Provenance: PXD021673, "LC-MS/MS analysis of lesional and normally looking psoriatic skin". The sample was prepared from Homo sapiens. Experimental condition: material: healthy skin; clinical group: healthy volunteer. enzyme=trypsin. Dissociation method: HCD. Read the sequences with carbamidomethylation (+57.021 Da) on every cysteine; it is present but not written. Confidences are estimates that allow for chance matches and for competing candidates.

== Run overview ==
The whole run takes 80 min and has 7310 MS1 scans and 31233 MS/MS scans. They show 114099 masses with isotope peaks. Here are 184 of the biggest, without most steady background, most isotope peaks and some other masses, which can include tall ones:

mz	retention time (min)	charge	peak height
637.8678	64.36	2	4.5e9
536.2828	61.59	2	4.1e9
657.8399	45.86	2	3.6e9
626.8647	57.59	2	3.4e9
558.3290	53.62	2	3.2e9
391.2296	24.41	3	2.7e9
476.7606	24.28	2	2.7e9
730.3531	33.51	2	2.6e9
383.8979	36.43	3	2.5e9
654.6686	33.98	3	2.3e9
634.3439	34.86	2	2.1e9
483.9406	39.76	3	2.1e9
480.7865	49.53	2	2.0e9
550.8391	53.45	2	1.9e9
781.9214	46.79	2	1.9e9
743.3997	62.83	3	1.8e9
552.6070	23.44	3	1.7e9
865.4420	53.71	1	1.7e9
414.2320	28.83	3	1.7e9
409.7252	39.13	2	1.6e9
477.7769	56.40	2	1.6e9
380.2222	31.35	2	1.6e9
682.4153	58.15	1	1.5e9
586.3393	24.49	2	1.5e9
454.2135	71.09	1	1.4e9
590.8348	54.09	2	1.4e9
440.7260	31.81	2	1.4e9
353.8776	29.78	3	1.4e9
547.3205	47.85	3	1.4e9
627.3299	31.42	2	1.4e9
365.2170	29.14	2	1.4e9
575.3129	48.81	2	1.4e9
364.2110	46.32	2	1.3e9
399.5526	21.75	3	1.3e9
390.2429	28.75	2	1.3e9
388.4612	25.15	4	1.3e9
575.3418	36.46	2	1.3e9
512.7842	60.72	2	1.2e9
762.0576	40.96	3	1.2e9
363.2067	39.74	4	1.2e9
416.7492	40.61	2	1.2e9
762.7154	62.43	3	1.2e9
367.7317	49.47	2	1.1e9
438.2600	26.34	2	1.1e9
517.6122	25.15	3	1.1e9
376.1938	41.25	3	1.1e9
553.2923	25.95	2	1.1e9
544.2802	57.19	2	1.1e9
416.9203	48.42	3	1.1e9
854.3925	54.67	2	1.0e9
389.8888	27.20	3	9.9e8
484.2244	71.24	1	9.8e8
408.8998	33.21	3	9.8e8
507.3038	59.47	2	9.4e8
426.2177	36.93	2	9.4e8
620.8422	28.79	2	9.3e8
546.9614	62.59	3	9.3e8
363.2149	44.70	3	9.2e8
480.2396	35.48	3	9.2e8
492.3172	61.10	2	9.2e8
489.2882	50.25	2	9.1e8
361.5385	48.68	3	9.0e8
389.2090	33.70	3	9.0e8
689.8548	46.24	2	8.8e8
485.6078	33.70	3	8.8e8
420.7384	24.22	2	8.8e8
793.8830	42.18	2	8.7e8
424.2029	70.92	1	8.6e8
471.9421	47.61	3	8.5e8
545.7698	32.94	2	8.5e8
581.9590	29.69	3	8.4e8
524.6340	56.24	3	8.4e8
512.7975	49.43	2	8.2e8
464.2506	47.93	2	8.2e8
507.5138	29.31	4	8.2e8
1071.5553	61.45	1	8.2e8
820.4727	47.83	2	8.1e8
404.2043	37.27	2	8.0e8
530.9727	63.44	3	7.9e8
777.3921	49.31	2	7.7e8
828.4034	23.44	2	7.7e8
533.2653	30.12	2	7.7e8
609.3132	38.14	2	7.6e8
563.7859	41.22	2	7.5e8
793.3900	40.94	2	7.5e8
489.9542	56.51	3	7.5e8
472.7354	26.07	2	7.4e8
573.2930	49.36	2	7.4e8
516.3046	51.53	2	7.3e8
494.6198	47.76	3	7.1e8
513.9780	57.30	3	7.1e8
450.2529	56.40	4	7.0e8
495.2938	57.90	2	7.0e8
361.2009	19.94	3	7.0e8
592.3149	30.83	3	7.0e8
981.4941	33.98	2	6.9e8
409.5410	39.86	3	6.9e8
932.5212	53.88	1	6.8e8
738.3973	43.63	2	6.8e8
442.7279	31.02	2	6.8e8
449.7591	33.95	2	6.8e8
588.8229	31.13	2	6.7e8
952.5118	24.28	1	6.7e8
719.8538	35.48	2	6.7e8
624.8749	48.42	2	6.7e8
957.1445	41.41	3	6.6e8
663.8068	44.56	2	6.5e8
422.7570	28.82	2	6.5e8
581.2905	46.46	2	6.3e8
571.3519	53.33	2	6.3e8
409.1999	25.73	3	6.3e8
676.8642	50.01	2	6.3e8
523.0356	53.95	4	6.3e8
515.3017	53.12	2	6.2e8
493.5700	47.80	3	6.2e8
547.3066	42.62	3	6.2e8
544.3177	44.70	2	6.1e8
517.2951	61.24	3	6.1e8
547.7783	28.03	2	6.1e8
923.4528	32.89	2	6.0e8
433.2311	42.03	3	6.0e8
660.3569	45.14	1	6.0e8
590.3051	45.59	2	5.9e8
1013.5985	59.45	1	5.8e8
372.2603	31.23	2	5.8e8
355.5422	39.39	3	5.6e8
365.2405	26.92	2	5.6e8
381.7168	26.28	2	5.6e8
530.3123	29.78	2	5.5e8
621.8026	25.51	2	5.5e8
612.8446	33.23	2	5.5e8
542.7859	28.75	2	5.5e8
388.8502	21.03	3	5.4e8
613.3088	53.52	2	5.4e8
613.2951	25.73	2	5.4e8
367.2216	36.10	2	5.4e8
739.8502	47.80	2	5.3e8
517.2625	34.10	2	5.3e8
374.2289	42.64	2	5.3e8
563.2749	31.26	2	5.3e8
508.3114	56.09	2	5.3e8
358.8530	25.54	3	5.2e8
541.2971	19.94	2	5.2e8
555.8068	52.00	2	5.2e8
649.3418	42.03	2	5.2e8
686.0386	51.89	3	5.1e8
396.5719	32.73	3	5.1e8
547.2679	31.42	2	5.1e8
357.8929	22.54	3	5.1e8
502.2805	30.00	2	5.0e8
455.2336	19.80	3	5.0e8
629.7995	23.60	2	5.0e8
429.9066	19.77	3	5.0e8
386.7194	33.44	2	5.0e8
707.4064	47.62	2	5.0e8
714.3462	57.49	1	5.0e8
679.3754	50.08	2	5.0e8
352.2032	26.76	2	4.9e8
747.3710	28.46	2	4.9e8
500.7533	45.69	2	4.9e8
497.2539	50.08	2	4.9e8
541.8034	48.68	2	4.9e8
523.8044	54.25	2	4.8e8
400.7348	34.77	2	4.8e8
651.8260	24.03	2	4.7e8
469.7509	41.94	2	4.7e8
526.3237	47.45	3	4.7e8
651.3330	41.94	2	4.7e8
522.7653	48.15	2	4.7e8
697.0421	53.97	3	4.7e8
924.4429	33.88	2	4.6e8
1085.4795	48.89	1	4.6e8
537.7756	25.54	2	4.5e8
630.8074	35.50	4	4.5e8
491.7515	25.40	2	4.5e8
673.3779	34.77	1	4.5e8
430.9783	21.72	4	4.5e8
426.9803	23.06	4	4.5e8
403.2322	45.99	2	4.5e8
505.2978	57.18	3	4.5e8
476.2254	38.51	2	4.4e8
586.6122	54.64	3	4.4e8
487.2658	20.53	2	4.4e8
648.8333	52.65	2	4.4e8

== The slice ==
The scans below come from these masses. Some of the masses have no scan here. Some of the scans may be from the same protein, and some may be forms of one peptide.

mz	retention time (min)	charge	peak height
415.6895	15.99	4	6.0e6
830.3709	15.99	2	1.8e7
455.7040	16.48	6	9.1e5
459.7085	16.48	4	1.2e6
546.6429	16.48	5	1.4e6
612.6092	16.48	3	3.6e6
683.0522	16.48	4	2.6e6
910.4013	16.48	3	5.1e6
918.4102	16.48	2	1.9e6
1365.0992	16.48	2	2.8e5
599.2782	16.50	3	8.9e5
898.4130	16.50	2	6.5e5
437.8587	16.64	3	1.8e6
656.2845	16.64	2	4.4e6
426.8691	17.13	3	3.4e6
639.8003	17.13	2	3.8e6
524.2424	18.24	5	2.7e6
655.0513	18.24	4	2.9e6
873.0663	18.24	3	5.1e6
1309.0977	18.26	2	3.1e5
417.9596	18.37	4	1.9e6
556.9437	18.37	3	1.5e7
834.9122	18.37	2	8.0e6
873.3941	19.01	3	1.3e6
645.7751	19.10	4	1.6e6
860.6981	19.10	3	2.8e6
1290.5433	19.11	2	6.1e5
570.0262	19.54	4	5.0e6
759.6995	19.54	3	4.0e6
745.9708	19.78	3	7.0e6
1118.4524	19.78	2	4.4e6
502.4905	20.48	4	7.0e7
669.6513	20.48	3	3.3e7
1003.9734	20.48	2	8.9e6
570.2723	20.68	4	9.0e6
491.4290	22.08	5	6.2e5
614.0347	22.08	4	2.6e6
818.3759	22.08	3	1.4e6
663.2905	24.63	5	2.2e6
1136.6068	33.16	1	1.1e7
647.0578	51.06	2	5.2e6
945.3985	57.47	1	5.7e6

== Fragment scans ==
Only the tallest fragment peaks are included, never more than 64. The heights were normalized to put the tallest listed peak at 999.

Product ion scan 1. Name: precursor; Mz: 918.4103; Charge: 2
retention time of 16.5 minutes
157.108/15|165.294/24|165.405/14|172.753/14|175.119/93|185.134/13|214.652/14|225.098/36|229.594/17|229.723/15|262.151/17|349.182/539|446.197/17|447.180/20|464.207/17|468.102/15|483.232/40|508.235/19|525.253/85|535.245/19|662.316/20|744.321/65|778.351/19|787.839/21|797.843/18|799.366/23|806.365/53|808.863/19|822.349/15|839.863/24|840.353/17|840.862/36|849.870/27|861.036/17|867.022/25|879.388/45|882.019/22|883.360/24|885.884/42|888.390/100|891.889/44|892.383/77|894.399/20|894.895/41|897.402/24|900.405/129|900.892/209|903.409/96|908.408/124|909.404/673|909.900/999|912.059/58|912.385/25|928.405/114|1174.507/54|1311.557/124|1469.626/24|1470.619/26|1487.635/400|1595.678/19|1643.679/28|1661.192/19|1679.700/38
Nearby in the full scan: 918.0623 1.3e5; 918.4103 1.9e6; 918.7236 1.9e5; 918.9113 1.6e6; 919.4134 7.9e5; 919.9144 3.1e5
Leading candidate: HSGSRHHEASSQADSSR
Match confidence: very high, 99%
From: Filaggrin (FLG, P20930)
Explained peaks: 157.108 y1-H2O, 175.119 y1, 225.098 b2, 262.151 y2, 349.182 y3, 446.197 y4-H2O, 447.180 y4-NH3, 464.207 y4, 525.253 b5, 535.245 y5, 662.316 b6, 744.321 b14^2+, 787.839 b15^2+, 797.843 y15-NH3^2+, 799.366 b7, 806.365 y15^2+, 822.349 b16-H2O^2+, 849.870 y16^2+, 908.408 y9, 909.404 p-H2O^2+, 909.900 p-NH3^2+, 928.405 b8, 1174.507 y11, 1311.557 y12, 1469.626 b14-H2O, 1470.619 b14-NH3, 1487.635 b14, 1643.679 b16-H2O

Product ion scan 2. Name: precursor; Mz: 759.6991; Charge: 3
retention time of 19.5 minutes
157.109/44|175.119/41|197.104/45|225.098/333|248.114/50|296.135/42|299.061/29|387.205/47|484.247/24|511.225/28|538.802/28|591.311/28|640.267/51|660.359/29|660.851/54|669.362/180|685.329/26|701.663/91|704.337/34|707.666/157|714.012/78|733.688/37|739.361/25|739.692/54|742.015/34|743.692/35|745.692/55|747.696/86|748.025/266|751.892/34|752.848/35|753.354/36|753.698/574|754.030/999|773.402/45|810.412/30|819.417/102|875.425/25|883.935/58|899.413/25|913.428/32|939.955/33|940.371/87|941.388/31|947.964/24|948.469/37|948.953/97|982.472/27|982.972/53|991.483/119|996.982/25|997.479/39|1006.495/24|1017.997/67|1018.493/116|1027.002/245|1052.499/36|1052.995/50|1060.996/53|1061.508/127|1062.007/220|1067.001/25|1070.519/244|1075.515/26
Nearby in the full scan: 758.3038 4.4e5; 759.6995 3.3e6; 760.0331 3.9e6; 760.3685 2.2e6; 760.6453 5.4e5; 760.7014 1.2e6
Leading candidate: HSASQEGQDTIRGHPGSSRGGR
Match confidence: high, 90%
From: Filaggrin (FLG, P20930)
Explained peaks: 157.109 y1-H2O, 175.119 y1, 197.104 a2, 225.098 b2, 296.135 b3, 387.205 y8^2+, 484.247 y10^2+, 511.225 b5, 640.267 b6, 660.359 y13-H2O^2+, 660.851 y13-NH3^2+, 669.362 y13^2+, 714.012 y21^3+, 752.848 b14^2+, 753.354 b14^2+ 13C, 753.698 p-H2O^3+, 754.030 p-NH3^3+, 773.402 y8, 810.412 y16-H2O^2+, 819.417 y16^2+, 875.425 y17-NH3^2+, 883.935 y17^2+, 940.371 b9, 947.964 y18^2+, 948.469 y18^2+ 13C, 982.472 y19-H2O^2+, 982.972 y19-NH3^2+, 991.483 y19^2+, 1017.997 y20-H2O^2+, 1018.493 y20-NH3^2+, 1027.002 y20^2+, 1061.508 y21-H2O^2+, 1062.007 y21-NH3^2+, 1070.519 y21^2+

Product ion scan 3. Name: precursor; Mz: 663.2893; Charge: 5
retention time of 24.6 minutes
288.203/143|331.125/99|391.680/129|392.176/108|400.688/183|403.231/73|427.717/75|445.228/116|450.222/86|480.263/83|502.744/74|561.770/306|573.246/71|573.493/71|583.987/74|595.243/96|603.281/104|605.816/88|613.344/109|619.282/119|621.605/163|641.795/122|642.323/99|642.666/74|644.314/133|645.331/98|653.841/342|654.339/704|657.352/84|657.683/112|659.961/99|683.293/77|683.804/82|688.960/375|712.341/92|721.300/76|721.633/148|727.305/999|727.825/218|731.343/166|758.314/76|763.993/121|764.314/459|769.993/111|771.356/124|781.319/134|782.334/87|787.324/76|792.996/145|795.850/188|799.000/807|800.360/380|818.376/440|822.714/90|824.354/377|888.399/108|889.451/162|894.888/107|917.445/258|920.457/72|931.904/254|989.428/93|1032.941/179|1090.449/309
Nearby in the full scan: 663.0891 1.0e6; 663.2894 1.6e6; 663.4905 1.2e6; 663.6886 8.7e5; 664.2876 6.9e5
Leading candidate: TSRNQGSSVSQDSDSQGHSEDSERWSGSASR at M+1
Match confidence: very high, 98%
From: Filaggrin (FLG, P20930)
Explained peaks: 331.125 int. SQD, 400.688 b8-H2O^2+, 450.222 b9-H2O^2+, 502.744 b10^2+, 561.770 y10^2+, 619.282 y11^2+, 621.605 y17^3+, 644.314 b6, 683.804 y12^2+, 688.960 y19^3+, 731.343 b7, 769.993 y21^3+, 795.850 y14^2+, 799.000 y22^3+, 800.360 b8-H2O, 818.376 b8, 824.354 y15^2+, 888.399 y16^2+, 889.451 a9, 917.445 b9, 931.904 y17^2+, 989.428 y18^2+, 1032.941 y19^2+, 1090.449 y20^2+

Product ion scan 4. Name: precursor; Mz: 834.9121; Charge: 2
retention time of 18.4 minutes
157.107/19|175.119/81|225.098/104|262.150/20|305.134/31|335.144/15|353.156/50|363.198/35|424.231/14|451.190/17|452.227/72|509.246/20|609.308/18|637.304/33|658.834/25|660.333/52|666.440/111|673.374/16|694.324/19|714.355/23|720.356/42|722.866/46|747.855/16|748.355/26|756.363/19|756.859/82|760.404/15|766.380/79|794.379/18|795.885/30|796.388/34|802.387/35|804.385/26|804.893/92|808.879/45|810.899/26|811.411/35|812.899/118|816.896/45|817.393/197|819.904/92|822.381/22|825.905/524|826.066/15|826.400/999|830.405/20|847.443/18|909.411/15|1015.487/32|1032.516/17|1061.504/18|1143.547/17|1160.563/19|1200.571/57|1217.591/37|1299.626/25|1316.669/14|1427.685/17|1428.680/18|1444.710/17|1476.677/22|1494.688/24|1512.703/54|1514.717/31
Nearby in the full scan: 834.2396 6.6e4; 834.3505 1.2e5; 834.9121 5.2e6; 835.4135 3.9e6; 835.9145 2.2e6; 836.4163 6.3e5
Leading candidate: HSQVGQGQSSGPRTSR
Match confidence: very high, 99%
From: Filaggrin (FLG, P20930)
Explained peaks: 157.107 y1-H2O, 175.119 y1, 225.098 b2, 262.150 y2, 335.144 b3-H2O, 353.156 b3, 363.198 y3, 424.231 a4, 452.227 b4, 509.246 b5, 609.308 y12^2+, 637.304 b6, 658.834 y13^2+, 673.374 y6, 694.324 b7, 714.355 y14-NH3^2+, 722.866 y14^2+, 747.855 b15^2+, 748.355 b15^2+ 13C, 760.404 y7, 766.380 y15^2+, 822.381 b8, 825.905 p-H2O^2+, 826.400 p-NH3^2+, 830.405 y8-NH3, 847.443 y8, 909.411 b9, 1015.487 y10-NH3, 1032.516 y10, 1143.547 y11-NH3, 1160.563 y11, 1200.571 y12-NH3, 1217.591 y12, 1299.626 y13-NH3, 1316.669 y13, 1427.685 y14-NH3, 1428.680 y14-NH3 13C, 1444.710 y14, 1476.677 b15-H2O, 1494.688 b15, 1514.717 y15-NH3

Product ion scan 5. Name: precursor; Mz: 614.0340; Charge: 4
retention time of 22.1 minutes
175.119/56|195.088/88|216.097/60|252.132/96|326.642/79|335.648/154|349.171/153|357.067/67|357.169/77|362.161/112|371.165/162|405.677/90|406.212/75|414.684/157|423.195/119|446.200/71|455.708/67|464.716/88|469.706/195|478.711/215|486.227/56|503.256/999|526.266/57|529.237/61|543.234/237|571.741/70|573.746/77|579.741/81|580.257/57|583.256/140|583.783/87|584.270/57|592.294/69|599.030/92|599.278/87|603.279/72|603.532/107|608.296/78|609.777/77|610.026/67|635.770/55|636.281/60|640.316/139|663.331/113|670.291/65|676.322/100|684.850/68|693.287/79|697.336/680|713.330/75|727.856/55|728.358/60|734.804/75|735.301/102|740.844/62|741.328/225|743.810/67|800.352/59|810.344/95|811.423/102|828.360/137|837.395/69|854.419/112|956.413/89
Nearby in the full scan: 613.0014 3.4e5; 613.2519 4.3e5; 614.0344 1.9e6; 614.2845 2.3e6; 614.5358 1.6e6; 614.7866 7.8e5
Leading candidate: DSSRHSASQEGQDTIR[Deamidated]GHPGSSR
Match confidence: high, 90%
From: Filaggrin (FLG, P20930)
Explained peaks: 175.119 y1, 195.088 b5^3+, 216.097 int. SQ, 252.132 y5^2+, 326.642 b6-H2O^2+, 335.648 b6^2+, 349.171 y7^2+, 362.161 b7-H2O^2+, 371.165 b7^2+, 405.677 b8-H2O^2+, 414.684 b8^2+, 446.200 b4, 469.706 b9-H2O^2+, 478.711 b9^2+, 486.227 y5-NH3, 503.256 y5, 526.266 y10-NH3^2+, 543.234 b10^2+, 571.741 b11^2+, 583.256 b5, 583.783 y11-NH3^2+, 592.294 y11^2+, 609.777 p-NH3^4+, 610.026 p-NH3^4+ 13C, 635.770 b12^2+, 640.316 y6, 670.291 b6, 676.322 y13-NH3^2+, 693.287 b13^2+, 697.336 y7, 713.330 a7, 734.804 b14-H2O^2+, 735.301 b14-NH3^2+, 740.844 y14-NH3^2+, 741.328 b7, 743.810 b14^2+, 800.352 b15^2+, 810.344 b8-H2O, 828.360 b8, 837.395 y8-NH3, 854.419 y8, 956.413 b9

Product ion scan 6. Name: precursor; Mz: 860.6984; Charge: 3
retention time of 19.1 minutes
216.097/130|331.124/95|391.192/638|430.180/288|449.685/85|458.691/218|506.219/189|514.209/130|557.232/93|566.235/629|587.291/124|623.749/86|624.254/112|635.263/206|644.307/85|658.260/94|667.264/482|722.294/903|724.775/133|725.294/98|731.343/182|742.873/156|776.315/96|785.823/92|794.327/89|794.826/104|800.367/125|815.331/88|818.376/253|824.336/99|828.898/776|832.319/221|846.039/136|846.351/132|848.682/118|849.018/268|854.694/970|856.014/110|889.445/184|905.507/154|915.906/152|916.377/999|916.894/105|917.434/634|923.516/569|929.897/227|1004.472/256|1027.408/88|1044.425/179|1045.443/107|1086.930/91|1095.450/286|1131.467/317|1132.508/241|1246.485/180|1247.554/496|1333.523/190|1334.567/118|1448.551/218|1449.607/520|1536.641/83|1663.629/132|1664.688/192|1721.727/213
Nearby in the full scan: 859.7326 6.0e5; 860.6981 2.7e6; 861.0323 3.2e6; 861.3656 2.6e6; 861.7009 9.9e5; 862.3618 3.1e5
Leading candidate: TSRNQGSSVSQDSDSQGHSEDSER
Match confidence: very high, 99%
From: Filaggrin (FLG, P20930)
Explained peaks: 216.097 int. SQ, 331.124 int. SQD, 391.192 y3, 430.180 y7^2+, 449.685 y8-H2O^2+, 458.691 y8^2+, 506.219 y4, 514.209 y9-NH3^2+, 557.232 y10-H2O^2+, 566.235 y10^2+, 587.291 b5, 623.749 y11^2+, 624.254 y11^2+ 13C, 635.263 y5, 644.307 b6, 658.260 y12-H2O^2+, 667.264 y12^2+, 722.294 y6, 724.775 y13^2+, 731.343 b7, 800.367 b8-H2O, 818.376 b8, 824.336 b16-NH3^2+, 832.319 y15^2+, 854.694 p-H2O^3+, 889.445 a9, 916.377 y8, 917.434 b9, 929.897 b18^2+, 1004.472 b10, 1027.408 y9-NH3, 1044.425 y9, 1086.930 b21-NH3^2+, 1095.450 b21^2+, 1131.467 y10, 1246.485 y11, 1247.554 b12, 1333.523 y12, 1334.567 b13, 1448.551 y13, 1449.607 b14, 1536.641 b15, 1663.629 y15, 1664.688 b16, 1721.727 b17

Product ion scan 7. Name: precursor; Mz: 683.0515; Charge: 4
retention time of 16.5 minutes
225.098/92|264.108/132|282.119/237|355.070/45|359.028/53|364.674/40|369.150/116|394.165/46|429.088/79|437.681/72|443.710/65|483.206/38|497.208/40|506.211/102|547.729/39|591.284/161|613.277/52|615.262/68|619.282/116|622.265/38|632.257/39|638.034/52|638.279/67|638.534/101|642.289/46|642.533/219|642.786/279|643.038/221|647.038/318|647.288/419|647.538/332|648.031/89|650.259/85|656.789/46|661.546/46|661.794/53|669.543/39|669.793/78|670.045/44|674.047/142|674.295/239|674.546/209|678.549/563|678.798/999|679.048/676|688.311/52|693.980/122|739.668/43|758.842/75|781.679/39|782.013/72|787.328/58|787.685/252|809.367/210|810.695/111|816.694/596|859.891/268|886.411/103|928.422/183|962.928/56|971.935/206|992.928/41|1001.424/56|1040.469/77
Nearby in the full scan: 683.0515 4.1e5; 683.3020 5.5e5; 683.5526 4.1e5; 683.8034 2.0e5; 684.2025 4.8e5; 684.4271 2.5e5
Leading candidate: SGHSGSHHSHTTSQGRSDASHGQSGSR
Match confidence: very high, 99%
From: Filaggrin (FLG, P20930)
Explained peaks: 225.098 int. HS, 264.108 b3-H2O, 282.119 b3, 364.674 y7^2+, 369.150 b4, 394.165 b8^2+, 437.681 b9^2+, 443.710 y9^2+, 497.208 b10-H2O^2+, 506.211 b10^2+, 547.729 b11-H2O^2+, 591.284 y6, 615.262 b18^3+, 619.282 y18^3+, 622.265 a7, 632.257 b7-H2O, 642.289 y13-H2O^2+, 642.786 y13-NH3^2+, 647.038 y25^4+, 647.288 y25^4+ 13C, 647.538 y25^4+ 13C2, 650.259 b7, 678.549 p-H2O^4+, 678.798 p-NH3^4+, 679.048 p-NH3^4+ 13C, 693.980 y20^3+, 739.668 y21^3+, 758.842 y15^2+, 787.328 b8, 787.685 y23^3+, 809.367 y16^2+, 816.694 y24^3+, 859.891 y17^2+, 886.411 y9, 928.422 y18^2+, 962.928 y19-H2O^2+, 971.935 y19^2+, 1040.469 y20^2+

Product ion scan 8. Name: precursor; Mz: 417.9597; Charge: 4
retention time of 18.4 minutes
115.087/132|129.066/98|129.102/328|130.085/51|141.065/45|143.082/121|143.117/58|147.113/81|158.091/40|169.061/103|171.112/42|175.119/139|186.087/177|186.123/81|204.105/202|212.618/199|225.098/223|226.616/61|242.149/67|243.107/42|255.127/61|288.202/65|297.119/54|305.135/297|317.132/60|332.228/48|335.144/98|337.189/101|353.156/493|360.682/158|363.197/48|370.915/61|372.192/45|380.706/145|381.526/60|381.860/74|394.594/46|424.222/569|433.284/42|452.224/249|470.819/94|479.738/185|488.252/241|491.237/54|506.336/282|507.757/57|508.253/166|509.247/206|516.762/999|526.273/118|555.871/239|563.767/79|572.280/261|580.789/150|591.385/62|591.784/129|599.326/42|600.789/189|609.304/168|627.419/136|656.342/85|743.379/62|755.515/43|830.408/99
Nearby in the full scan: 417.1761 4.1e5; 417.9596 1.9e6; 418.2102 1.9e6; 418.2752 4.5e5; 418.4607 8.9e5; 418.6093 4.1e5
Same neutral mass as scan 4, in a different charge state and at about the same time. Shared peaks include that scan's b2, b3, b4, b5, y1, y3 and y12^2+.
Leading candidate: HSQVGQGQSSGPRTSR
Match confidence: very high, 99%
From: Filaggrin (FLG, P20930)
Explained peaks: 158.091 y1-NH3, 175.119 y1, 186.087 int. GQ, 225.098 b2, 226.616 b4^2+, 243.107 int. GQG, 255.127 b5^2+, 335.144 b3-H2O, 337.189 y6^2+, 353.156 b3, 363.197 y3, 372.192 y7-NH3^2+, 380.706 y7^2+, 424.222 y8^2+, 452.224 b4, 479.738 y9-NH3^2+, 488.252 y9^2+, 491.237 b5-H2O, 507.757 y10-H2O^2+, 508.253 y10-NH3^2+, 509.247 b5, 516.762 y10^2+, 572.280 y11-NH3^2+, 580.789 y11^2+, 599.326 y5-NH3, 600.789 y12-NH3^2+, 609.304 y12^2+, 656.342 y6-NH3, 743.379 y7-NH3, 830.408 y8-NH3

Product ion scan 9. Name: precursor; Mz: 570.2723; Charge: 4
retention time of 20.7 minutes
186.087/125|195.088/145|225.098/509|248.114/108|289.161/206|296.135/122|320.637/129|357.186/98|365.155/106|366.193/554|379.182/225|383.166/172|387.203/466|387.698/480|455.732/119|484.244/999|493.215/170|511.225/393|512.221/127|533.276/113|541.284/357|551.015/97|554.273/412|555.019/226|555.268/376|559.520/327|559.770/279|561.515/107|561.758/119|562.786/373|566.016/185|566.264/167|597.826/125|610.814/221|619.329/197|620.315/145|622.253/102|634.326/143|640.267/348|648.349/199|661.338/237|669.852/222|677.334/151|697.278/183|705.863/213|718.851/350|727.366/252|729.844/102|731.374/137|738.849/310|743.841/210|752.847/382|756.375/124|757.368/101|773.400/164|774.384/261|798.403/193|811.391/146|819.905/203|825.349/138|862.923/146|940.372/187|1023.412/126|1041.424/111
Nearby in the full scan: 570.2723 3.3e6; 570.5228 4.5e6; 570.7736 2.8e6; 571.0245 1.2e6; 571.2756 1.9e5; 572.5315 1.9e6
Relative to scan 2, this peptide measures about 0.98 Da heavier. Shared peaks include scan 2's b2, b3, b5, b6, b9 and b14^2+. Shifted by that mass, divided by the ion's charge: scan 2's y8 to 774.384, y8^2+ to 387.698, y13^2+ to 669.852, y16^2+ to 819.905.
Leading candidate: HSASQEGQDTIRGHPGSSR[Deamidated]GGR
Match confidence: moderate, 80%
Not ruled out: HSASQEGQDTIR[Deamidated]GHPGSSRGGR (very low, 5%)
From: Filaggrin (FLG, P20930)
Explained peaks, assuming the first: 186.087 int. GQ, 195.088 int. GH, 225.098 b2, 289.161 y3, 296.135 b3, 320.637 b6^2+, 365.155 b4-H2O, 379.182 y8-NH3^2+, 383.166 b4, 387.698 y8^2+, 493.215 b5-H2O, 511.225 b5, 533.276 y5, 554.273 y11-NH3^2+, 562.786 y11^2+, 566.016 p-NH3^4+, 566.264 p-NH3^4+ 13C, 610.814 y12-NH3^2+, 619.329 y12^2+, 620.315 y6, 622.253 b6-H2O, 640.267 b6, 661.338 y13-NH3^2+, 669.852 y13^2+, 677.334 y7, 718.851 y14-NH3^2+, 727.366 y14^2+, 743.841 b14-H2O^2+, 752.847 b14^2+, 756.375 y8-H2O, 774.384 y8, 811.391 y16-NH3^2+, 819.905 y16^2+, 825.349 b8, 940.372 b9, 1023.412 b10-H2O, 1041.424 b10

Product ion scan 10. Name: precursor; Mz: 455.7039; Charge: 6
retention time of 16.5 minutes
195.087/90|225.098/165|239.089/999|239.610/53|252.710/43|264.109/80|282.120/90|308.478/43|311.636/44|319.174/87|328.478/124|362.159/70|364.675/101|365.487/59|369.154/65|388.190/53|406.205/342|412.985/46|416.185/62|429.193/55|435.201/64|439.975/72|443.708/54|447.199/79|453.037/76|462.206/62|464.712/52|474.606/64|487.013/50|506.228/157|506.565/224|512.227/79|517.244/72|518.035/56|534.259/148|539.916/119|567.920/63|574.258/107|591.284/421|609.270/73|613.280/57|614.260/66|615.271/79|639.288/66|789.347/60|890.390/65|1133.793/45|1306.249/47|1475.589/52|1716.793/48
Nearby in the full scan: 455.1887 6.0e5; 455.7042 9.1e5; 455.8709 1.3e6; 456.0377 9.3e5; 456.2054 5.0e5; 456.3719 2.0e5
Same neutral mass as scan 7, in a different charge state and at about the same time. The peaks in common include that scan's b3, b4, b18^3+, y6, y7^2+ and y9^2+.
Leading candidate: SGHSGSHHSHTTSQGRSDASHGQSGSR
Match confidence: high, 90%
From: Filaggrin (FLG, P20930)
Explained peaks: 264.109 b3-H2O, 282.120 b3, 319.174 y3, 362.159 int. SHH, 364.675 y7^2+, 369.154 b4, 388.190 y4-H2O, 406.205 y4, 435.201 y9-NH3^2+, 443.708 y9^2+, 506.228 y15^3+, 506.565 y15^3+ 13C, 517.244 y5-NH3, 534.259 y5, 539.916 y16^3+, 574.258 y6-NH3, 591.284 y6, 615.271 b18^3+

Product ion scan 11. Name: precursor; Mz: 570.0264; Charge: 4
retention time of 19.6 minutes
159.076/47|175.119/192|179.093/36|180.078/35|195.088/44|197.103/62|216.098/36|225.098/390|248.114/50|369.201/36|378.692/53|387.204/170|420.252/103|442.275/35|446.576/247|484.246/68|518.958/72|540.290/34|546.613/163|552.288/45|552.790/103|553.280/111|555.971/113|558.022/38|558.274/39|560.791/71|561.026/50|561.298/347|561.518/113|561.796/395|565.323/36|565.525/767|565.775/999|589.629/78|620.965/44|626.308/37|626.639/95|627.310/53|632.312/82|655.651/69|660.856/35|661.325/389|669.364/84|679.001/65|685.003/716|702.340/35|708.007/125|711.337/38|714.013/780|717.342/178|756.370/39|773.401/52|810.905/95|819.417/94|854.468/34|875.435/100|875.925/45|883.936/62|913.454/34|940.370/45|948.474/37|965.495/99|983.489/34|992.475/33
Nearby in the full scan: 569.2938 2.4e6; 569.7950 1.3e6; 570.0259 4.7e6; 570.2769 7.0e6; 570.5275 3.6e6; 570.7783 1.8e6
Same neutral mass as scan 2, in a different charge state and at about the same time. Recurring here: that scan's y1, y8, y8^2+, y10^2+, y13^2+, y16^2+, y17^2+ and y21^3+.
Leading candidate: HSASQEGQDTIRGHPGSSRGGR
Match confidence: high, 90%
From: Filaggrin (FLG, P20930)
Explained peaks: 159.076 int. SA, 175.119 y1, 195.088 int. GH, 197.103 a2, 216.098 int. SQ, 225.098 b2, 378.692 y8-NH3^2+, 387.204 y8^2+, 446.576 y13^3+, 484.246 y10^2+, 546.613 y16^3+, 565.525 p-H2O^4+, 565.775 p-NH3^4+, 589.629 y17^3+, 632.312 y18^3+, 661.325 y19^3+, 669.364 y13^2+, 685.003 y20^3+, 714.013 y21^3+, 756.370 y8-NH3, 773.401 y8, 810.905 y16-NH3^2+, 819.417 y16^2+, 883.936 y17^2+, 940.370 b9

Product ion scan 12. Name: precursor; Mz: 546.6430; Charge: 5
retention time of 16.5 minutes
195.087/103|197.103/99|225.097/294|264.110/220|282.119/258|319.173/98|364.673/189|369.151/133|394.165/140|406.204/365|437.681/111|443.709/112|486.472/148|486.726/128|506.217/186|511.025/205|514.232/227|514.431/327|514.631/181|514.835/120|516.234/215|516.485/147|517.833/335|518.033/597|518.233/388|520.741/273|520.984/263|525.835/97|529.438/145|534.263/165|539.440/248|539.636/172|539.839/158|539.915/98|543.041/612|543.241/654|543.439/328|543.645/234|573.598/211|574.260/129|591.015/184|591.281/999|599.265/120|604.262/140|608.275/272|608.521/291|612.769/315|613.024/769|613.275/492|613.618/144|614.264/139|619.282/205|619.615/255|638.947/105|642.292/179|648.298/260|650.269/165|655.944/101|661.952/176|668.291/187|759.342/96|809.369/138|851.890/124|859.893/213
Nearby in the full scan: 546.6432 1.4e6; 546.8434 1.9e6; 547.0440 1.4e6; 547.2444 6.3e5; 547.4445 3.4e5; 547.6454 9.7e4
Same neutral mass as scan 10, at another charge and at about the same time. The peaks in common include scan 10's b4, y3, y4, y5, y6, y7^2+, y9^2+ and y16^3+.
Leading candidate: SGHSGSHHSHTTSQGRSDASHGQSGSR
Match confidence: very high, 99%
From: Filaggrin (FLG, P20930)
Explained peaks: 195.087 int. GH, 197.103 int. HS-CO, 225.097 int. HS, 264.110 b3-H2O, 282.119 b3, 319.173 y3, 364.673 y7^2+, 369.151 b4, 394.165 b8^2+, 406.204 y4, 437.681 b9^2+, 443.709 y9^2+, 517.833 y25^5+, 518.033 y25^5+ 13C, 518.233 y25^5+ 13C2, 534.263 y5, 539.915 y16^3+, 543.041 p-H2O^5+, 543.241 p-NH3^5+, 543.439 p-NH3^5+ 13C, 573.598 y17^3+, 574.260 y6-NH3, 591.281 y6, 619.282 y18^3+, 619.615 y18^3+ 13C, 638.947 b19^3+, 642.292 y13-H2O^2+, 648.298 y19^3+, 650.269 b7, 809.369 y16^2+, 859.893 y17^2+

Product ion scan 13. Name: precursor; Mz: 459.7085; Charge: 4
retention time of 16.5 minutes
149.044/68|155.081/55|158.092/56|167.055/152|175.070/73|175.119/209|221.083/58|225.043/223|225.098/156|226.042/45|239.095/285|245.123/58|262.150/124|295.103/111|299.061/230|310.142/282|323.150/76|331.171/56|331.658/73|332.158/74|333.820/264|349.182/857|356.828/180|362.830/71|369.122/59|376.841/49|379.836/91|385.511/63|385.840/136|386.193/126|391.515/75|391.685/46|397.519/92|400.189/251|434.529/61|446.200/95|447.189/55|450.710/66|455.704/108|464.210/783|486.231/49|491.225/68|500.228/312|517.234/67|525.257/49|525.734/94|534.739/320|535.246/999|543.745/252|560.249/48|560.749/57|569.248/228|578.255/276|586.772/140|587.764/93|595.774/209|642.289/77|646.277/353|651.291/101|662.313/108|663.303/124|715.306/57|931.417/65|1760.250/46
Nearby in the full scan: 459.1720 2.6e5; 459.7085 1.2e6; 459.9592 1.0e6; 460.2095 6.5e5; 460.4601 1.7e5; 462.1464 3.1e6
The same neutral mass as scan 1, in a different charge state and at about the same time. Shared peaks include scan 1's b2, b5, b6, y1, y2, y3, y4 and y5.
Leading candidate: HSGSRHHEASSQADSSR
Match confidence: very high, 99%
From: Filaggrin (FLG, P20930)
Explained peaks: 158.092 y1-NH3, 175.070 int. SS, 175.119 y1, 225.098 b2, 245.123 y2-NH3, 262.150 y2, 310.142 b8^3+, 331.171 y3-H2O, 331.658 b6^2+, 332.158 y6^2+, 333.820 b9^3+, 349.182 y3, 362.830 b10^3+, 400.189 b7^2+, 434.529 b12^3+, 446.200 y4-H2O, 455.704 b8-H2O^2+, 464.210 y4, 491.225 b9-H2O^2+, 500.228 b9^2+, 517.234 y5-H2O, 525.257 b5, 534.739 b10-H2O^2+, 535.246 y5, 543.745 b10^2+, 578.255 b11-H2O^2+, 642.289 b12-H2O^2+, 646.277 y6-NH3, 651.291 b12^2+, 662.313 b6, 663.303 y6

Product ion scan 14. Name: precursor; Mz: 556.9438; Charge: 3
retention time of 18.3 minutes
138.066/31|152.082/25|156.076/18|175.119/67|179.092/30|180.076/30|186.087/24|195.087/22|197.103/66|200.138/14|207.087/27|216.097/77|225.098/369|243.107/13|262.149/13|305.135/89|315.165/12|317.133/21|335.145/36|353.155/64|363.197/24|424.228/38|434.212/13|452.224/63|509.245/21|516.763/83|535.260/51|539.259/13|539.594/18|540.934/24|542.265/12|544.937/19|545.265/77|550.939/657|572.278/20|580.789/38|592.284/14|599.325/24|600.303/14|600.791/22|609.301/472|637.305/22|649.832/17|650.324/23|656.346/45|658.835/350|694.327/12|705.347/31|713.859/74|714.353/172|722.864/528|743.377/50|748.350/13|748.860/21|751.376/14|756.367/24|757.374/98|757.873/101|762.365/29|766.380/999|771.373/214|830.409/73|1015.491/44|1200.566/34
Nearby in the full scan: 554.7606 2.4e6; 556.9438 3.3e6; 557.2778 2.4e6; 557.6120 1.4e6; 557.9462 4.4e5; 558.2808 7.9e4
Same neutral mass as scan 4, in a different charge state and at about the same time. Recurring here: scan 4's b7, y1, y2, y3, y12^2+, y13^2+, y14^2+ and y15^2+.
Leading candidate: HSQVGQGQSSGPRTSR
Match confidence: very high, 99%
From: Filaggrin (FLG, P20930)
Explained peaks: 175.119 y1, 186.087 int. GQ, 197.103 a2, 207.087 b2-H2O, 216.097 int. SQ, 225.098 b2, 243.107 int. GQG, 262.149 y2, 315.165 int. SQV, 335.145 b3-H2O, 353.155 b3, 363.197 y3, 424.228 a4, 434.212 b4-H2O, 452.224 b4, 509.245 b5, 516.763 y10^2+, 550.939 p-H2O^3+, 572.278 y11-NH3^2+, 580.789 y11^2+, 599.325 y5-NH3, 600.791 y12-NH3^2+, 609.301 y12^2+, 637.305 b6, 649.832 y13-H2O^2+, 650.324 y13-NH3^2+, 656.346 y6-NH3, 658.835 y13^2+, 694.327 b7, 713.859 y14-H2O^2+, 714.353 y14-NH3^2+, 722.864 y14^2+, 743.377 y7-NH3, 757.374 y15-H2O^2+, 757.873 y15-NH3^2+, 766.380 y15^2+, 830.409 y8-NH3, 1015.491 y10-NH3, 1200.566 y12-NH3

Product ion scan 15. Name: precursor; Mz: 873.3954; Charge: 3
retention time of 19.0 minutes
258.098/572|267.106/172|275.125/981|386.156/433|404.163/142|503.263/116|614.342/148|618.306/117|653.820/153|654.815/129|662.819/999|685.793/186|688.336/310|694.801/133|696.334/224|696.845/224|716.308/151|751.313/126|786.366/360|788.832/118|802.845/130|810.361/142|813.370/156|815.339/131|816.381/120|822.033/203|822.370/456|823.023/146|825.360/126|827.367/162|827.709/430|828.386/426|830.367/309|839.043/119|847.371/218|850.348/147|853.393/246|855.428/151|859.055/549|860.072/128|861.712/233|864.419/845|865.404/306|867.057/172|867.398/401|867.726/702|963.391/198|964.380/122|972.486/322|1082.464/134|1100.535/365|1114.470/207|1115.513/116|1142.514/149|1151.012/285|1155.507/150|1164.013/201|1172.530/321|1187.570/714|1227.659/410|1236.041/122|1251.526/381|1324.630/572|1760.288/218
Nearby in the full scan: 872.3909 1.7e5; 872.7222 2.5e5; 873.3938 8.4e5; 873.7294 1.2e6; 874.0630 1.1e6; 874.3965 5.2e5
Leading candidate: HHEASSQADSSR[Deamidated]HSQVGQGQSSGPR
Match confidence: low, 40%
From: Filaggrin (FLG, P20930), if the peptide is right
Explained peaks: 267.106 int. HE, 275.125 b2, 386.156 b3-H2O, 404.163 b3, 503.263 y5, 653.820 y13-H2O^2+, 662.819 y13^2+, 688.336 y7, 716.308 b13^2+, 751.313 b14-NH3^2+, 815.339 b15-NH3^2+, 816.381 y8, 827.709 y24^3+, 828.386 y16^2+, 830.367 b8-H2O, 867.398 p-H2O^3+, 867.726 p-NH3^3+, 963.391 b9, 972.486 y10, 1100.535 y11, 1164.013 y23-NH3^2+, 1172.530 y23^2+, 1187.570 y12, 1324.630 y13

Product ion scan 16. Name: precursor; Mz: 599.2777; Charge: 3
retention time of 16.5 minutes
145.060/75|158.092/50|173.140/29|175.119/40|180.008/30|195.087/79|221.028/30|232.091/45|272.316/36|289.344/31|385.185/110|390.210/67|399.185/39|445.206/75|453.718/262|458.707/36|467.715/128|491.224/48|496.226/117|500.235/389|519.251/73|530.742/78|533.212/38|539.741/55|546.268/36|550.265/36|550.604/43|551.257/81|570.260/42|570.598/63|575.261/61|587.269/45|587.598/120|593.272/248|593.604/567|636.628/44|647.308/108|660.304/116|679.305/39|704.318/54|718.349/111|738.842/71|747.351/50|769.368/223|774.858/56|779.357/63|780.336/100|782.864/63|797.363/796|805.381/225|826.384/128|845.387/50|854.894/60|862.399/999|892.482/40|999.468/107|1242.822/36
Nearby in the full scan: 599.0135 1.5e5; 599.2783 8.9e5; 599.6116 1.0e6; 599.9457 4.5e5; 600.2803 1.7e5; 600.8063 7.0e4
Leading candidate: SGSASRNHHGSAQEQSR
Match confidence: very high, 99%
From: Filaggrin (FLG, P20930)
Explained peaks: 145.060 b2, 158.092 y1-NH3, 175.119 y1, 195.087 int. HG, 232.091 b3, 390.210 y3, 399.185 b8^2+, 458.707 b9-H2O^2+, 467.715 b9^2+, 491.224 y9-H2O^2+, 496.226 b10^2+, 500.235 y9^2+, 519.251 y4, 530.742 b11-H2O^2+, 539.741 b11^2+, 546.268 b6, 551.257 y15^3+, 575.261 b12^2+, 593.272 p-H2O^3+, 593.604 p-NH3^3+, 647.308 y5, 660.304 b7, 718.349 y6, 738.842 y13-NH3^2+, 747.351 y13^2+, 769.368 a8, 779.357 b8-H2O, 780.336 b8-NH3, 782.864 y14^2+, 797.363 b8, 805.381 y7, 826.384 y15^2+, 854.894 y16^2+, 862.399 y8, 999.468 y9

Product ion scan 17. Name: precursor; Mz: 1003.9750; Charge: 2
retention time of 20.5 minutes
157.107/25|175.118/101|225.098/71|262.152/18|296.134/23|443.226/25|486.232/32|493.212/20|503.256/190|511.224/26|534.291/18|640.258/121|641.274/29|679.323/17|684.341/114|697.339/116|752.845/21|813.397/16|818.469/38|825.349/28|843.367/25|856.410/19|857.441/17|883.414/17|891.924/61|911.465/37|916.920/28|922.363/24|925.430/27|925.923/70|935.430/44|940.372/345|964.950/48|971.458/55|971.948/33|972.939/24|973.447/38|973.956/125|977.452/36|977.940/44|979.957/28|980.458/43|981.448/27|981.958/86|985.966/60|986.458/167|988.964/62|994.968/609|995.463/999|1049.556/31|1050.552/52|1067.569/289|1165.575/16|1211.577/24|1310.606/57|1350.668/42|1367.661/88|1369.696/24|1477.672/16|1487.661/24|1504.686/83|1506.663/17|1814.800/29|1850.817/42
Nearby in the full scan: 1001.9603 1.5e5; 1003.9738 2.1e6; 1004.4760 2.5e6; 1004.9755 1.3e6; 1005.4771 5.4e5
Against scan 2, this peptide measures about 270.14 Da lighter. Shared peaks include scan 2's b2, b3, b5, b9, b14^2+ and y1. Moved by the same mass, divided by the ion's charge: that scan's y8 to 503.256 (y5 here), y13^2+ to 534.291 (y10^2+ here), y16^2+ to 684.341 (y13^2+ here), y19^2+ to 856.410 (y16^2+ here), y20^2+ to 891.924 (y17^2+ here).
Leading candidate: HSASQEGQDTIRGHPGSSR
Match confidence: very high, 99%
From: Filaggrin (FLG, P20930)
Explained peaks: 157.107 y1-H2O, 175.118 y1, 225.098 b2, 262.152 y2, 296.134 b3, 486.232 y5-NH3, 493.212 b5-H2O, 503.256 y5, 511.224 b5, 534.291 y10^2+, 679.323 y7-H2O, 684.341 y13^2+, 697.339 y7, 752.845 b14^2+, 825.349 b8, 856.410 y16^2+, 883.414 y17-NH3^2+, 891.924 y17^2+, 916.920 b18^2+, 922.363 b9-H2O, 935.430 y18^2+, 940.372 b9, 994.968 p-H2O^2+, 995.463 p-NH3^2+, 1049.556 y10-H2O, 1050.552 y10-NH3, 1067.569 y10, 1165.575 y11-NH3, 1310.606 b12, 1367.661 y13, 1487.661 b14-NH3, 1504.686 b14, 1814.800 b18-H2O

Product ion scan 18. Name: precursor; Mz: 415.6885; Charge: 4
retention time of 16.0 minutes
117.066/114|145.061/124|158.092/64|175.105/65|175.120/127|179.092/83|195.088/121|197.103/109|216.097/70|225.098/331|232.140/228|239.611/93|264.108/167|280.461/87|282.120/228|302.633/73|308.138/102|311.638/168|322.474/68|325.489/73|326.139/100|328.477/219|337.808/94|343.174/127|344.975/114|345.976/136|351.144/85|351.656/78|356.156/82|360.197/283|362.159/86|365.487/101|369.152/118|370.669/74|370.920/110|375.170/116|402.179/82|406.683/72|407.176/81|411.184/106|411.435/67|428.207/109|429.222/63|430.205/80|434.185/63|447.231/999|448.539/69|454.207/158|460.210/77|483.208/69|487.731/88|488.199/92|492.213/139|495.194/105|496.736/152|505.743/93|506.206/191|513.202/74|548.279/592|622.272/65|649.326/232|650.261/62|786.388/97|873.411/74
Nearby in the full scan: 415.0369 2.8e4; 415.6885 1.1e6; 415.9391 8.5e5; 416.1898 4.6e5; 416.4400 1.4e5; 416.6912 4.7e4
Relative to scan 7, the neutral mass is about 1069.45 Da lighter. Shared peaks include that scan's b3, b4, b7 and b10^2+. Shifted by that mass, divided by the ion's charge: that scan's y20^2+ to 505.743 (y9^2+ here), y24^3+ to 460.210 (y13^3+ here).
Leading candidate: SGHSGSHHSHTTSQGR
Match confidence: very high, 99%
From: Filaggrin (FLG, P20930)
Explained peaks: 117.066 a2, 145.061 b2, 158.092 y1-NH3, 175.120 y1, 195.088 int. GH, 197.103 int. HS-CO, 216.097 int. SQ, 225.098 int. HS, 232.140 y2, 264.108 b3-H2O, 282.120 b3, 337.808 b10^3+, 343.174 y3-NH3, 351.144 b4-H2O, 360.197 y3, 362.159 int. SHH, 369.152 b4, 411.184 p-H2O^4+, 411.435 p-NH3^4+, 428.207 y8-H2O^2+, 429.222 y4-H2O, 430.205 y4-NH3, 434.185 b13^3+, 447.231 y4, 460.210 y13^3+, 495.194 b6-H2O, 496.736 y9-H2O^2+, 505.743 y9^2+, 506.206 b10^2+, 513.202 b6, 548.279 y5, 622.272 a7, 649.326 y6, 650.261 b7, 786.388 y7, 873.411 y8

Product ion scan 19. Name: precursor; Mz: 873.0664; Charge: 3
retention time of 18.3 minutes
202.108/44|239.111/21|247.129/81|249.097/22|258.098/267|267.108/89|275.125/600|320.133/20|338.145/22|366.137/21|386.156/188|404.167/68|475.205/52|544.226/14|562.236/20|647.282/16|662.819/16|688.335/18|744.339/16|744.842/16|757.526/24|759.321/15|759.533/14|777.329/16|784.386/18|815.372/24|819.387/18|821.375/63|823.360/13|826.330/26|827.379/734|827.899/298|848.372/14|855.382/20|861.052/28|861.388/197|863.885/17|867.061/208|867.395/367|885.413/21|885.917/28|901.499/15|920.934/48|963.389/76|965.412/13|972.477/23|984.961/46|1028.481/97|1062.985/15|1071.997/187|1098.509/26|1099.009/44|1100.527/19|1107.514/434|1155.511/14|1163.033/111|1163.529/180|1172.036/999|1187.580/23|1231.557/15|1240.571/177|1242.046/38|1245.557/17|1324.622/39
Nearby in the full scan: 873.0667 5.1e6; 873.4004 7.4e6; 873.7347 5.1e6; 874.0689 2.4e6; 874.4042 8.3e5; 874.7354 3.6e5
Leading candidate: HHEASSQADSSRHSQVGQGQSSGPR
Match confidence: very high, 99%
From: Filaggrin (FLG, P20930)
Explained peaks: 239.111 int. HE-CO, 247.129 a2, 249.097 int. HE-H2O, 267.108 int. HE, 275.125 b2, 320.133 int. HEA-H2O, 338.145 int. HEA, 386.156 b3-H2O, 404.167 b3, 475.205 b4, 544.226 b5-H2O, 562.236 b5, 647.282 b12^2+, 662.819 y13^2+, 688.335 y7, 759.321 b14^2+, 777.329 b7, 784.386 y15^2+, 819.387 y16-NH3^2+, 823.360 b15^2+, 827.379 y24^3+, 827.899 y16^2+, 848.372 b8, 863.885 b16-H2O^2+, 867.061 p-H2O^3+, 867.395 p-NH3^3+, 885.413 y17^2+, 885.917 y17^2+ 13C, 920.934 y18^2+, 963.389 b9, 972.477 y10, 984.961 y19^2+, 1028.481 y20^2+, 1062.985 y21-H2O^2+, 1071.997 y21^2+, 1098.509 y22-H2O^2+, 1099.009 y22-NH3^2+, 1100.527 y11, 1107.514 y22^2+, 1163.033 y23-H2O^2+, 1163.529 y23-NH3^2+, 1172.036 y23^2+, 1187.580 y12, 1231.557 y24-H2O^2+, 1240.571 y24^2+, 1324.622 y13

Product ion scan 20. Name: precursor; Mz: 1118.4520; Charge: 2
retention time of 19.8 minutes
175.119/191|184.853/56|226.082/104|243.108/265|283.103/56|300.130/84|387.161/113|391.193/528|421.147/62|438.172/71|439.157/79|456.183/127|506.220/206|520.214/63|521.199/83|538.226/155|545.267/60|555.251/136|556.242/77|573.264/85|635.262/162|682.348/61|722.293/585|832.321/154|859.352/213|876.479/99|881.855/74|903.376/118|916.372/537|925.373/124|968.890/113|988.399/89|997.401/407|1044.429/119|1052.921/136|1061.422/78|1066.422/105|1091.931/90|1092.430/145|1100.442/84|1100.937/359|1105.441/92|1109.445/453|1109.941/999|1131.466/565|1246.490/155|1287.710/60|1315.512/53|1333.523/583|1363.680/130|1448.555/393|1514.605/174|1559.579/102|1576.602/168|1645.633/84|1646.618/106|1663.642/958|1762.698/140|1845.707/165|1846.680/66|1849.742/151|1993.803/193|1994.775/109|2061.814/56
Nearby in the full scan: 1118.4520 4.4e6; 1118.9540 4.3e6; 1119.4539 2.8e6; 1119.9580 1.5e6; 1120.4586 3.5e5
Against scan 6, the neutral mass is about 344.18 Da lighter. Shared peaks include scan 6's y8, y9, y10, y11, y12, y13, y15 and y15^2+. Shifted by that mass: scan 6's b5 to 243.108 (b2 here), b6 to 300.130 (b3 here), b7 to 387.161 (b4 here), b9 to 573.264 (b6 here), b12 to 903.376 (b9 here).
Leading candidate: NQGSSVSQDSDSQGHSEDSER
Match confidence: very high, 99%
From: Filaggrin (FLG, P20930)
Explained peaks: 175.119 y1, 226.082 b2-NH3, 243.108 b2, 283.103 b3-NH3, 300.130 b3, 387.161 b4, 391.193 y3, 456.183 b5-H2O, 506.220 y4, 545.267 a6, 555.251 b6-H2O, 556.242 b6-NH3, 573.264 b6, 635.262 y5, 722.293 y6, 832.321 y15^2+, 859.352 y7, 881.855 y16^2+, 903.376 b9, 916.372 y8, 925.373 y17^2+, 968.890 y18^2+, 988.399 y19-H2O^2+, 997.401 y19^2+, 1044.429 y9, 1052.921 y20-NH3^2+, 1061.422 y20^2+, 1105.441 b11, 1109.445 p-H2O^2+, 1109.941 p-NH3^2+, 1131.466 y10, 1246.490 y11, 1315.512 y12-H2O, 1333.523 y12, 1448.555 y13, 1514.605 b15, 1559.579 y14-NH3, 1576.602 y14, 1645.633 y15-H2O, 1646.618 y15-NH3, 1663.642 y15, 1762.698 y16, 1845.707 b18, 1849.742 y17, 1993.803 y19

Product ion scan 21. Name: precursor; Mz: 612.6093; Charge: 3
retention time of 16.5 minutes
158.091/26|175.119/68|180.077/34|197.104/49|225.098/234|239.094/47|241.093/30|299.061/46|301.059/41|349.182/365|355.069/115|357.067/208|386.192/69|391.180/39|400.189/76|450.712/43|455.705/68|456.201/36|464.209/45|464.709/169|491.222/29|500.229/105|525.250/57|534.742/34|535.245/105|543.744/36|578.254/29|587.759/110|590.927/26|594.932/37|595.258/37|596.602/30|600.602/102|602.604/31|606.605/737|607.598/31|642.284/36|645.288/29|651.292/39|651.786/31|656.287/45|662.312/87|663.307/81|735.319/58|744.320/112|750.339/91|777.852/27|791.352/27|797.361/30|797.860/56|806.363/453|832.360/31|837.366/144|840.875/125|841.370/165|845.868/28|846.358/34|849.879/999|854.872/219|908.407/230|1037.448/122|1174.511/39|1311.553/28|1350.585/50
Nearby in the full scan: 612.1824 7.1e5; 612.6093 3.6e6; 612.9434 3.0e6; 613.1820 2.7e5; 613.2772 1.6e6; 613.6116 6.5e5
Same neutral mass as scan 1, at another charge and at about the same time. The peaks in common include scan 1's y3, y4, y5, y9, y11, y12, y15^2+ and y16^2+.
Leading candidate: HSGSRHHEASSQADSSR
Match confidence: very high, 99%
From: Filaggrin (FLG, P20930)
Explained peaks: 158.091 y1-NH3, 175.119 y1, 197.104 a2, 225.098 b2, 349.182 y3, 391.180 b7-H2O^2+, 400.189 b7^2+, 455.705 b8-H2O^2+, 456.201 b8-NH3^2+, 464.209 y4, 464.709 b8^2+, 491.222 b9-H2O^2+, 500.229 b9^2+, 525.250 b5, 534.742 b10-H2O^2+, 535.245 y5, 543.744 b10^2+, 578.254 b11-H2O^2+, 587.759 y11^2+, 606.605 p-H2O^3+, 642.284 b12-H2O^2+, 645.288 b6-NH3, 651.292 b12^2+, 656.287 y12^2+, 662.312 b6, 663.307 y6, 735.319 b14-H2O^2+, 744.320 b14^2+, 750.339 y7, 777.852 y14^2+, 797.361 y15-H2O^2+, 797.860 y15-H2O^2+ 13C, 806.363 y15^2+, 837.366 y8, 840.875 y16-H2O^2+, 841.370 y16-NH3^2+, 849.879 y16^2+, 908.407 y9, 1037.448 y10, 1174.511 y11, 1311.553 y12

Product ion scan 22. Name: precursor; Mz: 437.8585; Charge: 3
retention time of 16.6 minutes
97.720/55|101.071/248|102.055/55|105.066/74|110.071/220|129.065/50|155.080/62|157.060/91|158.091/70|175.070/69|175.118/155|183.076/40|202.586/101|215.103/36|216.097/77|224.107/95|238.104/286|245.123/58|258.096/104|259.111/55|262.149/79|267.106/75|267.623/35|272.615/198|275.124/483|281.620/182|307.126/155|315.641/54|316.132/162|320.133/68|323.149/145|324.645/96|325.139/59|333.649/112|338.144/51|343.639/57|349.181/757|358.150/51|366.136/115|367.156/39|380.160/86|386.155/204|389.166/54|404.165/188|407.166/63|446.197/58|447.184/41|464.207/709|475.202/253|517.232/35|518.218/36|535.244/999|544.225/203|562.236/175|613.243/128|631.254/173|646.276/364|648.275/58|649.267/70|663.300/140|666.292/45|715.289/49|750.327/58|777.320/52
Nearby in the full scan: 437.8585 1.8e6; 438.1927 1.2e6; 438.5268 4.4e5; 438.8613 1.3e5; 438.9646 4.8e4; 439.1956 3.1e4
Against scan 13, this peptide measures about 524.25 Da lighter. Shared peaks include that scan's y1, y2, y3, y4, y5 and y6. Shifted by that mass, divided by the ion's charge: that scan's b9^2+ to 238.104 (b4^2+ here), b10^2+ to 281.620 (b5^2+ here), b12^2+ to 389.166 (b7^2+ here).
Leading candidate: HHEASSQADSSR
Match confidence: high, 90%
From: Filaggrin (FLG, P20930)
Explained peaks: 101.071 immonium Q, 102.055 immonium E, 110.071 immonium H, 157.060 int. SS-H2O, 158.091 y1-NH3, 175.070 int. SS, 175.118 y1, 202.586 b3^2+, 216.097 int. SQ, 238.104 b4^2+, 245.123 y2-NH3, 262.149 y2, 267.106 int. HE, 272.615 b5-H2O^2+, 275.124 b2, 281.620 b5^2+, 316.132 b6-H2O^2+, 320.133 int. HEA-H2O, 323.149 y6-H2O^2+, 325.139 b6^2+, 338.144 int. HEA, 349.181 y3, 367.156 y7-NH3^2+, 380.160 b7-H2O^2+, 386.155 b3-H2O, 389.166 b7^2+, 404.165 b3, 446.197 y4-H2O, 447.184 y4-NH3, 464.207 y4, 475.202 b4, 517.232 y5-H2O, 518.218 y5-NH3, 535.244 y5, 544.225 b5-H2O, 562.236 b5, 631.254 b6-H2O, 646.276 y6-NH3, 649.267 b6, 663.300 y6, 750.327 y7, 777.320 b7

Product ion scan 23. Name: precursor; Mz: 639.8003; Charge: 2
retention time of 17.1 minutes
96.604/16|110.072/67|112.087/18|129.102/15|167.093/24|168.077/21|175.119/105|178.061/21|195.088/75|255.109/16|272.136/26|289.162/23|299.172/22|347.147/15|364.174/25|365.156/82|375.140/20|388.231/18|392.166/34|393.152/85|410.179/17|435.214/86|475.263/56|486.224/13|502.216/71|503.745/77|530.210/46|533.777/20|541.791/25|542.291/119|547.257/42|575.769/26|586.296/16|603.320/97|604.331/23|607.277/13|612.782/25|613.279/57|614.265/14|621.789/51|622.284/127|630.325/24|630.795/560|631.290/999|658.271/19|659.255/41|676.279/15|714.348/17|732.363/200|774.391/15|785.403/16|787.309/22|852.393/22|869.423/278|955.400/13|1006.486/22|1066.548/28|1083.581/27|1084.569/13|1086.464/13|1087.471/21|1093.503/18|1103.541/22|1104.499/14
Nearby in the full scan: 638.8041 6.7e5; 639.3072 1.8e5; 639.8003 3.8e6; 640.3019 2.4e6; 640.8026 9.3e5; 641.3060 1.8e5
Leading candidate: QGSHHEQSVNR
Match confidence: very high, 99%
From: Filaggrin (FLG, P20930)
Explained peaks: 110.072 immonium H, 112.087 immonium R-NH3, 168.077 b2-H2O, 175.119 y1, 255.109 b3-H2O, 272.136 y2-NH3, 289.162 y2, 388.231 y3, 392.166 b4-H2O, 393.152 b4-NH3, 410.179 b4, 435.214 y7^2+, 475.263 y4, 503.745 y8^2+, 530.210 b5-NH3, 547.257 y9^2+, 575.769 y10^2+, 586.296 y5-NH3, 603.320 y5, 630.795 p-H2O^2+, 631.290 p-NH3^2+, 658.271 b6-H2O, 659.255 b6-NH3, 676.279 b6, 714.348 y6-H2O, 732.363 y6, 787.309 b7-NH3, 852.393 y7-NH3, 869.423 y7, 1006.486 y8, 1086.464 b10-H2O

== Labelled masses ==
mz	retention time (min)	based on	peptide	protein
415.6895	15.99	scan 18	SGHSGSHHSHTTSQGR	FLG
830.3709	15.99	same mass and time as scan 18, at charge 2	SGHSGSHHSHTTSQGR	FLG
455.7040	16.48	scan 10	SGHSGSHHSHTTSQGRSDASHGQSGSR	FLG
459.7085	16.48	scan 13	HSGSRHHEASSQADSSR	FLG
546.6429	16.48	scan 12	SGHSGSHHSHTTSQGRSDASHGQSGSR	FLG
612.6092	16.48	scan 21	HSGSRHHEASSQADSSR	FLG
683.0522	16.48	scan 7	SGHSGSHHSHTTSQGRSDASHGQSGSR	FLG
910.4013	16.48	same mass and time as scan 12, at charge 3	SGHSGSHHSHTTSQGRSDASHGQSGSR	FLG
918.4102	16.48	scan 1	HSGSRHHEASSQADSSR	FLG
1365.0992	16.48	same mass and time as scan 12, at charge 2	SGHSGSHHSHTTSQGRSDASHGQSGSR	FLG
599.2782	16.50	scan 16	SGSASRNHHGSAQEQSR	FLG
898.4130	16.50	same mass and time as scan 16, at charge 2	SGSASRNHHGSAQEQSR	FLG
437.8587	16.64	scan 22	HHEASSQADSSR	FLG
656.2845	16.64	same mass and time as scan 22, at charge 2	HHEASSQADSSR	FLG
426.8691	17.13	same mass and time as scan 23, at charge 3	QGSHHEQSVNR	FLG
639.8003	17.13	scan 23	QGSHHEQSVNR	FLG
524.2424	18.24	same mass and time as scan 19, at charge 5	HHEASSQADSSRHSQVGQGQSSGPR	FLG
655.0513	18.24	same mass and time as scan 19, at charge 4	HHEASSQADSSRHSQVGQGQSSGPR	FLG
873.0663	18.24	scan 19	HHEASSQADSSRHSQVGQGQSSGPR	FLG
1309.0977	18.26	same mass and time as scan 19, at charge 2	HHEASSQADSSRHSQVGQGQSSGPR	FLG
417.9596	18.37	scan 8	HSQVGQGQSSGPRTSR	FLG
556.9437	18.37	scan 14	HSQVGQGQSSGPRTSR	FLG
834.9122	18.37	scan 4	HSQVGQGQSSGPRTSR	FLG
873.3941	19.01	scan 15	HHEASSQADSSR[Deamidated]HSQVGQGQSSGPR (only a guess)	FLG, if the peptide is right
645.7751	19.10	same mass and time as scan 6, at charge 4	TSRNQGSSVSQDSDSQGHSEDSER	FLG
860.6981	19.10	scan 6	TSRNQGSSVSQDSDSQGHSEDSER	FLG
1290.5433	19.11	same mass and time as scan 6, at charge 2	TSRNQGSSVSQDSDSQGHSEDSER	FLG
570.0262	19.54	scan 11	HSASQEGQDTIRGHPGSSRGGR	FLG
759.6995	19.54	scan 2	HSASQEGQDTIRGHPGSSRGGR	FLG
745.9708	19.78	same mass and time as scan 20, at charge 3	NQGSSVSQDSDSQGHSEDSER	FLG
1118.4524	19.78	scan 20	NQGSSVSQDSDSQGHSEDSER	FLG
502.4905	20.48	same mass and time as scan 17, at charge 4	HSASQEGQDTIRGHPGSSR	FLG
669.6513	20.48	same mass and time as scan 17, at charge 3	HSASQEGQDTIRGHPGSSR	FLG
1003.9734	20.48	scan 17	HSASQEGQDTIRGHPGSSR	FLG
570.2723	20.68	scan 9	HSASQEGQDTIRGHPGSSR[Deamidated]GGR (site uncertain)	FLG
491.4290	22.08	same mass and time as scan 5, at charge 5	DSSRHSASQEGQDTIR[Deamidated]GHPGSSR	FLG
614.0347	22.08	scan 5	DSSRHSASQEGQDTIR[Deamidated]GHPGSSR	FLG
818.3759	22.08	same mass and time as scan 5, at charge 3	DSSRHSASQEGQDTIR[Deamidated]GHPGSSR	FLG
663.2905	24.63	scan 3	TSRNQGSSVSQDSDSQGHSEDSERWSGSASR at M+1	FLG
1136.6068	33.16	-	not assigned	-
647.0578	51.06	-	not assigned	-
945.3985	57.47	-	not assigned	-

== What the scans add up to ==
- Scans 1, 2, 3, 4, 5, 6, 7, 8, 9, 10, 11, 12, 13, 14, 16, 17, 18, 19, 20, 21, 22 and 23: 14 peptides of Filaggrin (FLG, P20930). These scans cover residues 502-565 and 583-654 of its 4061 residues. Scan 15 may belong here too.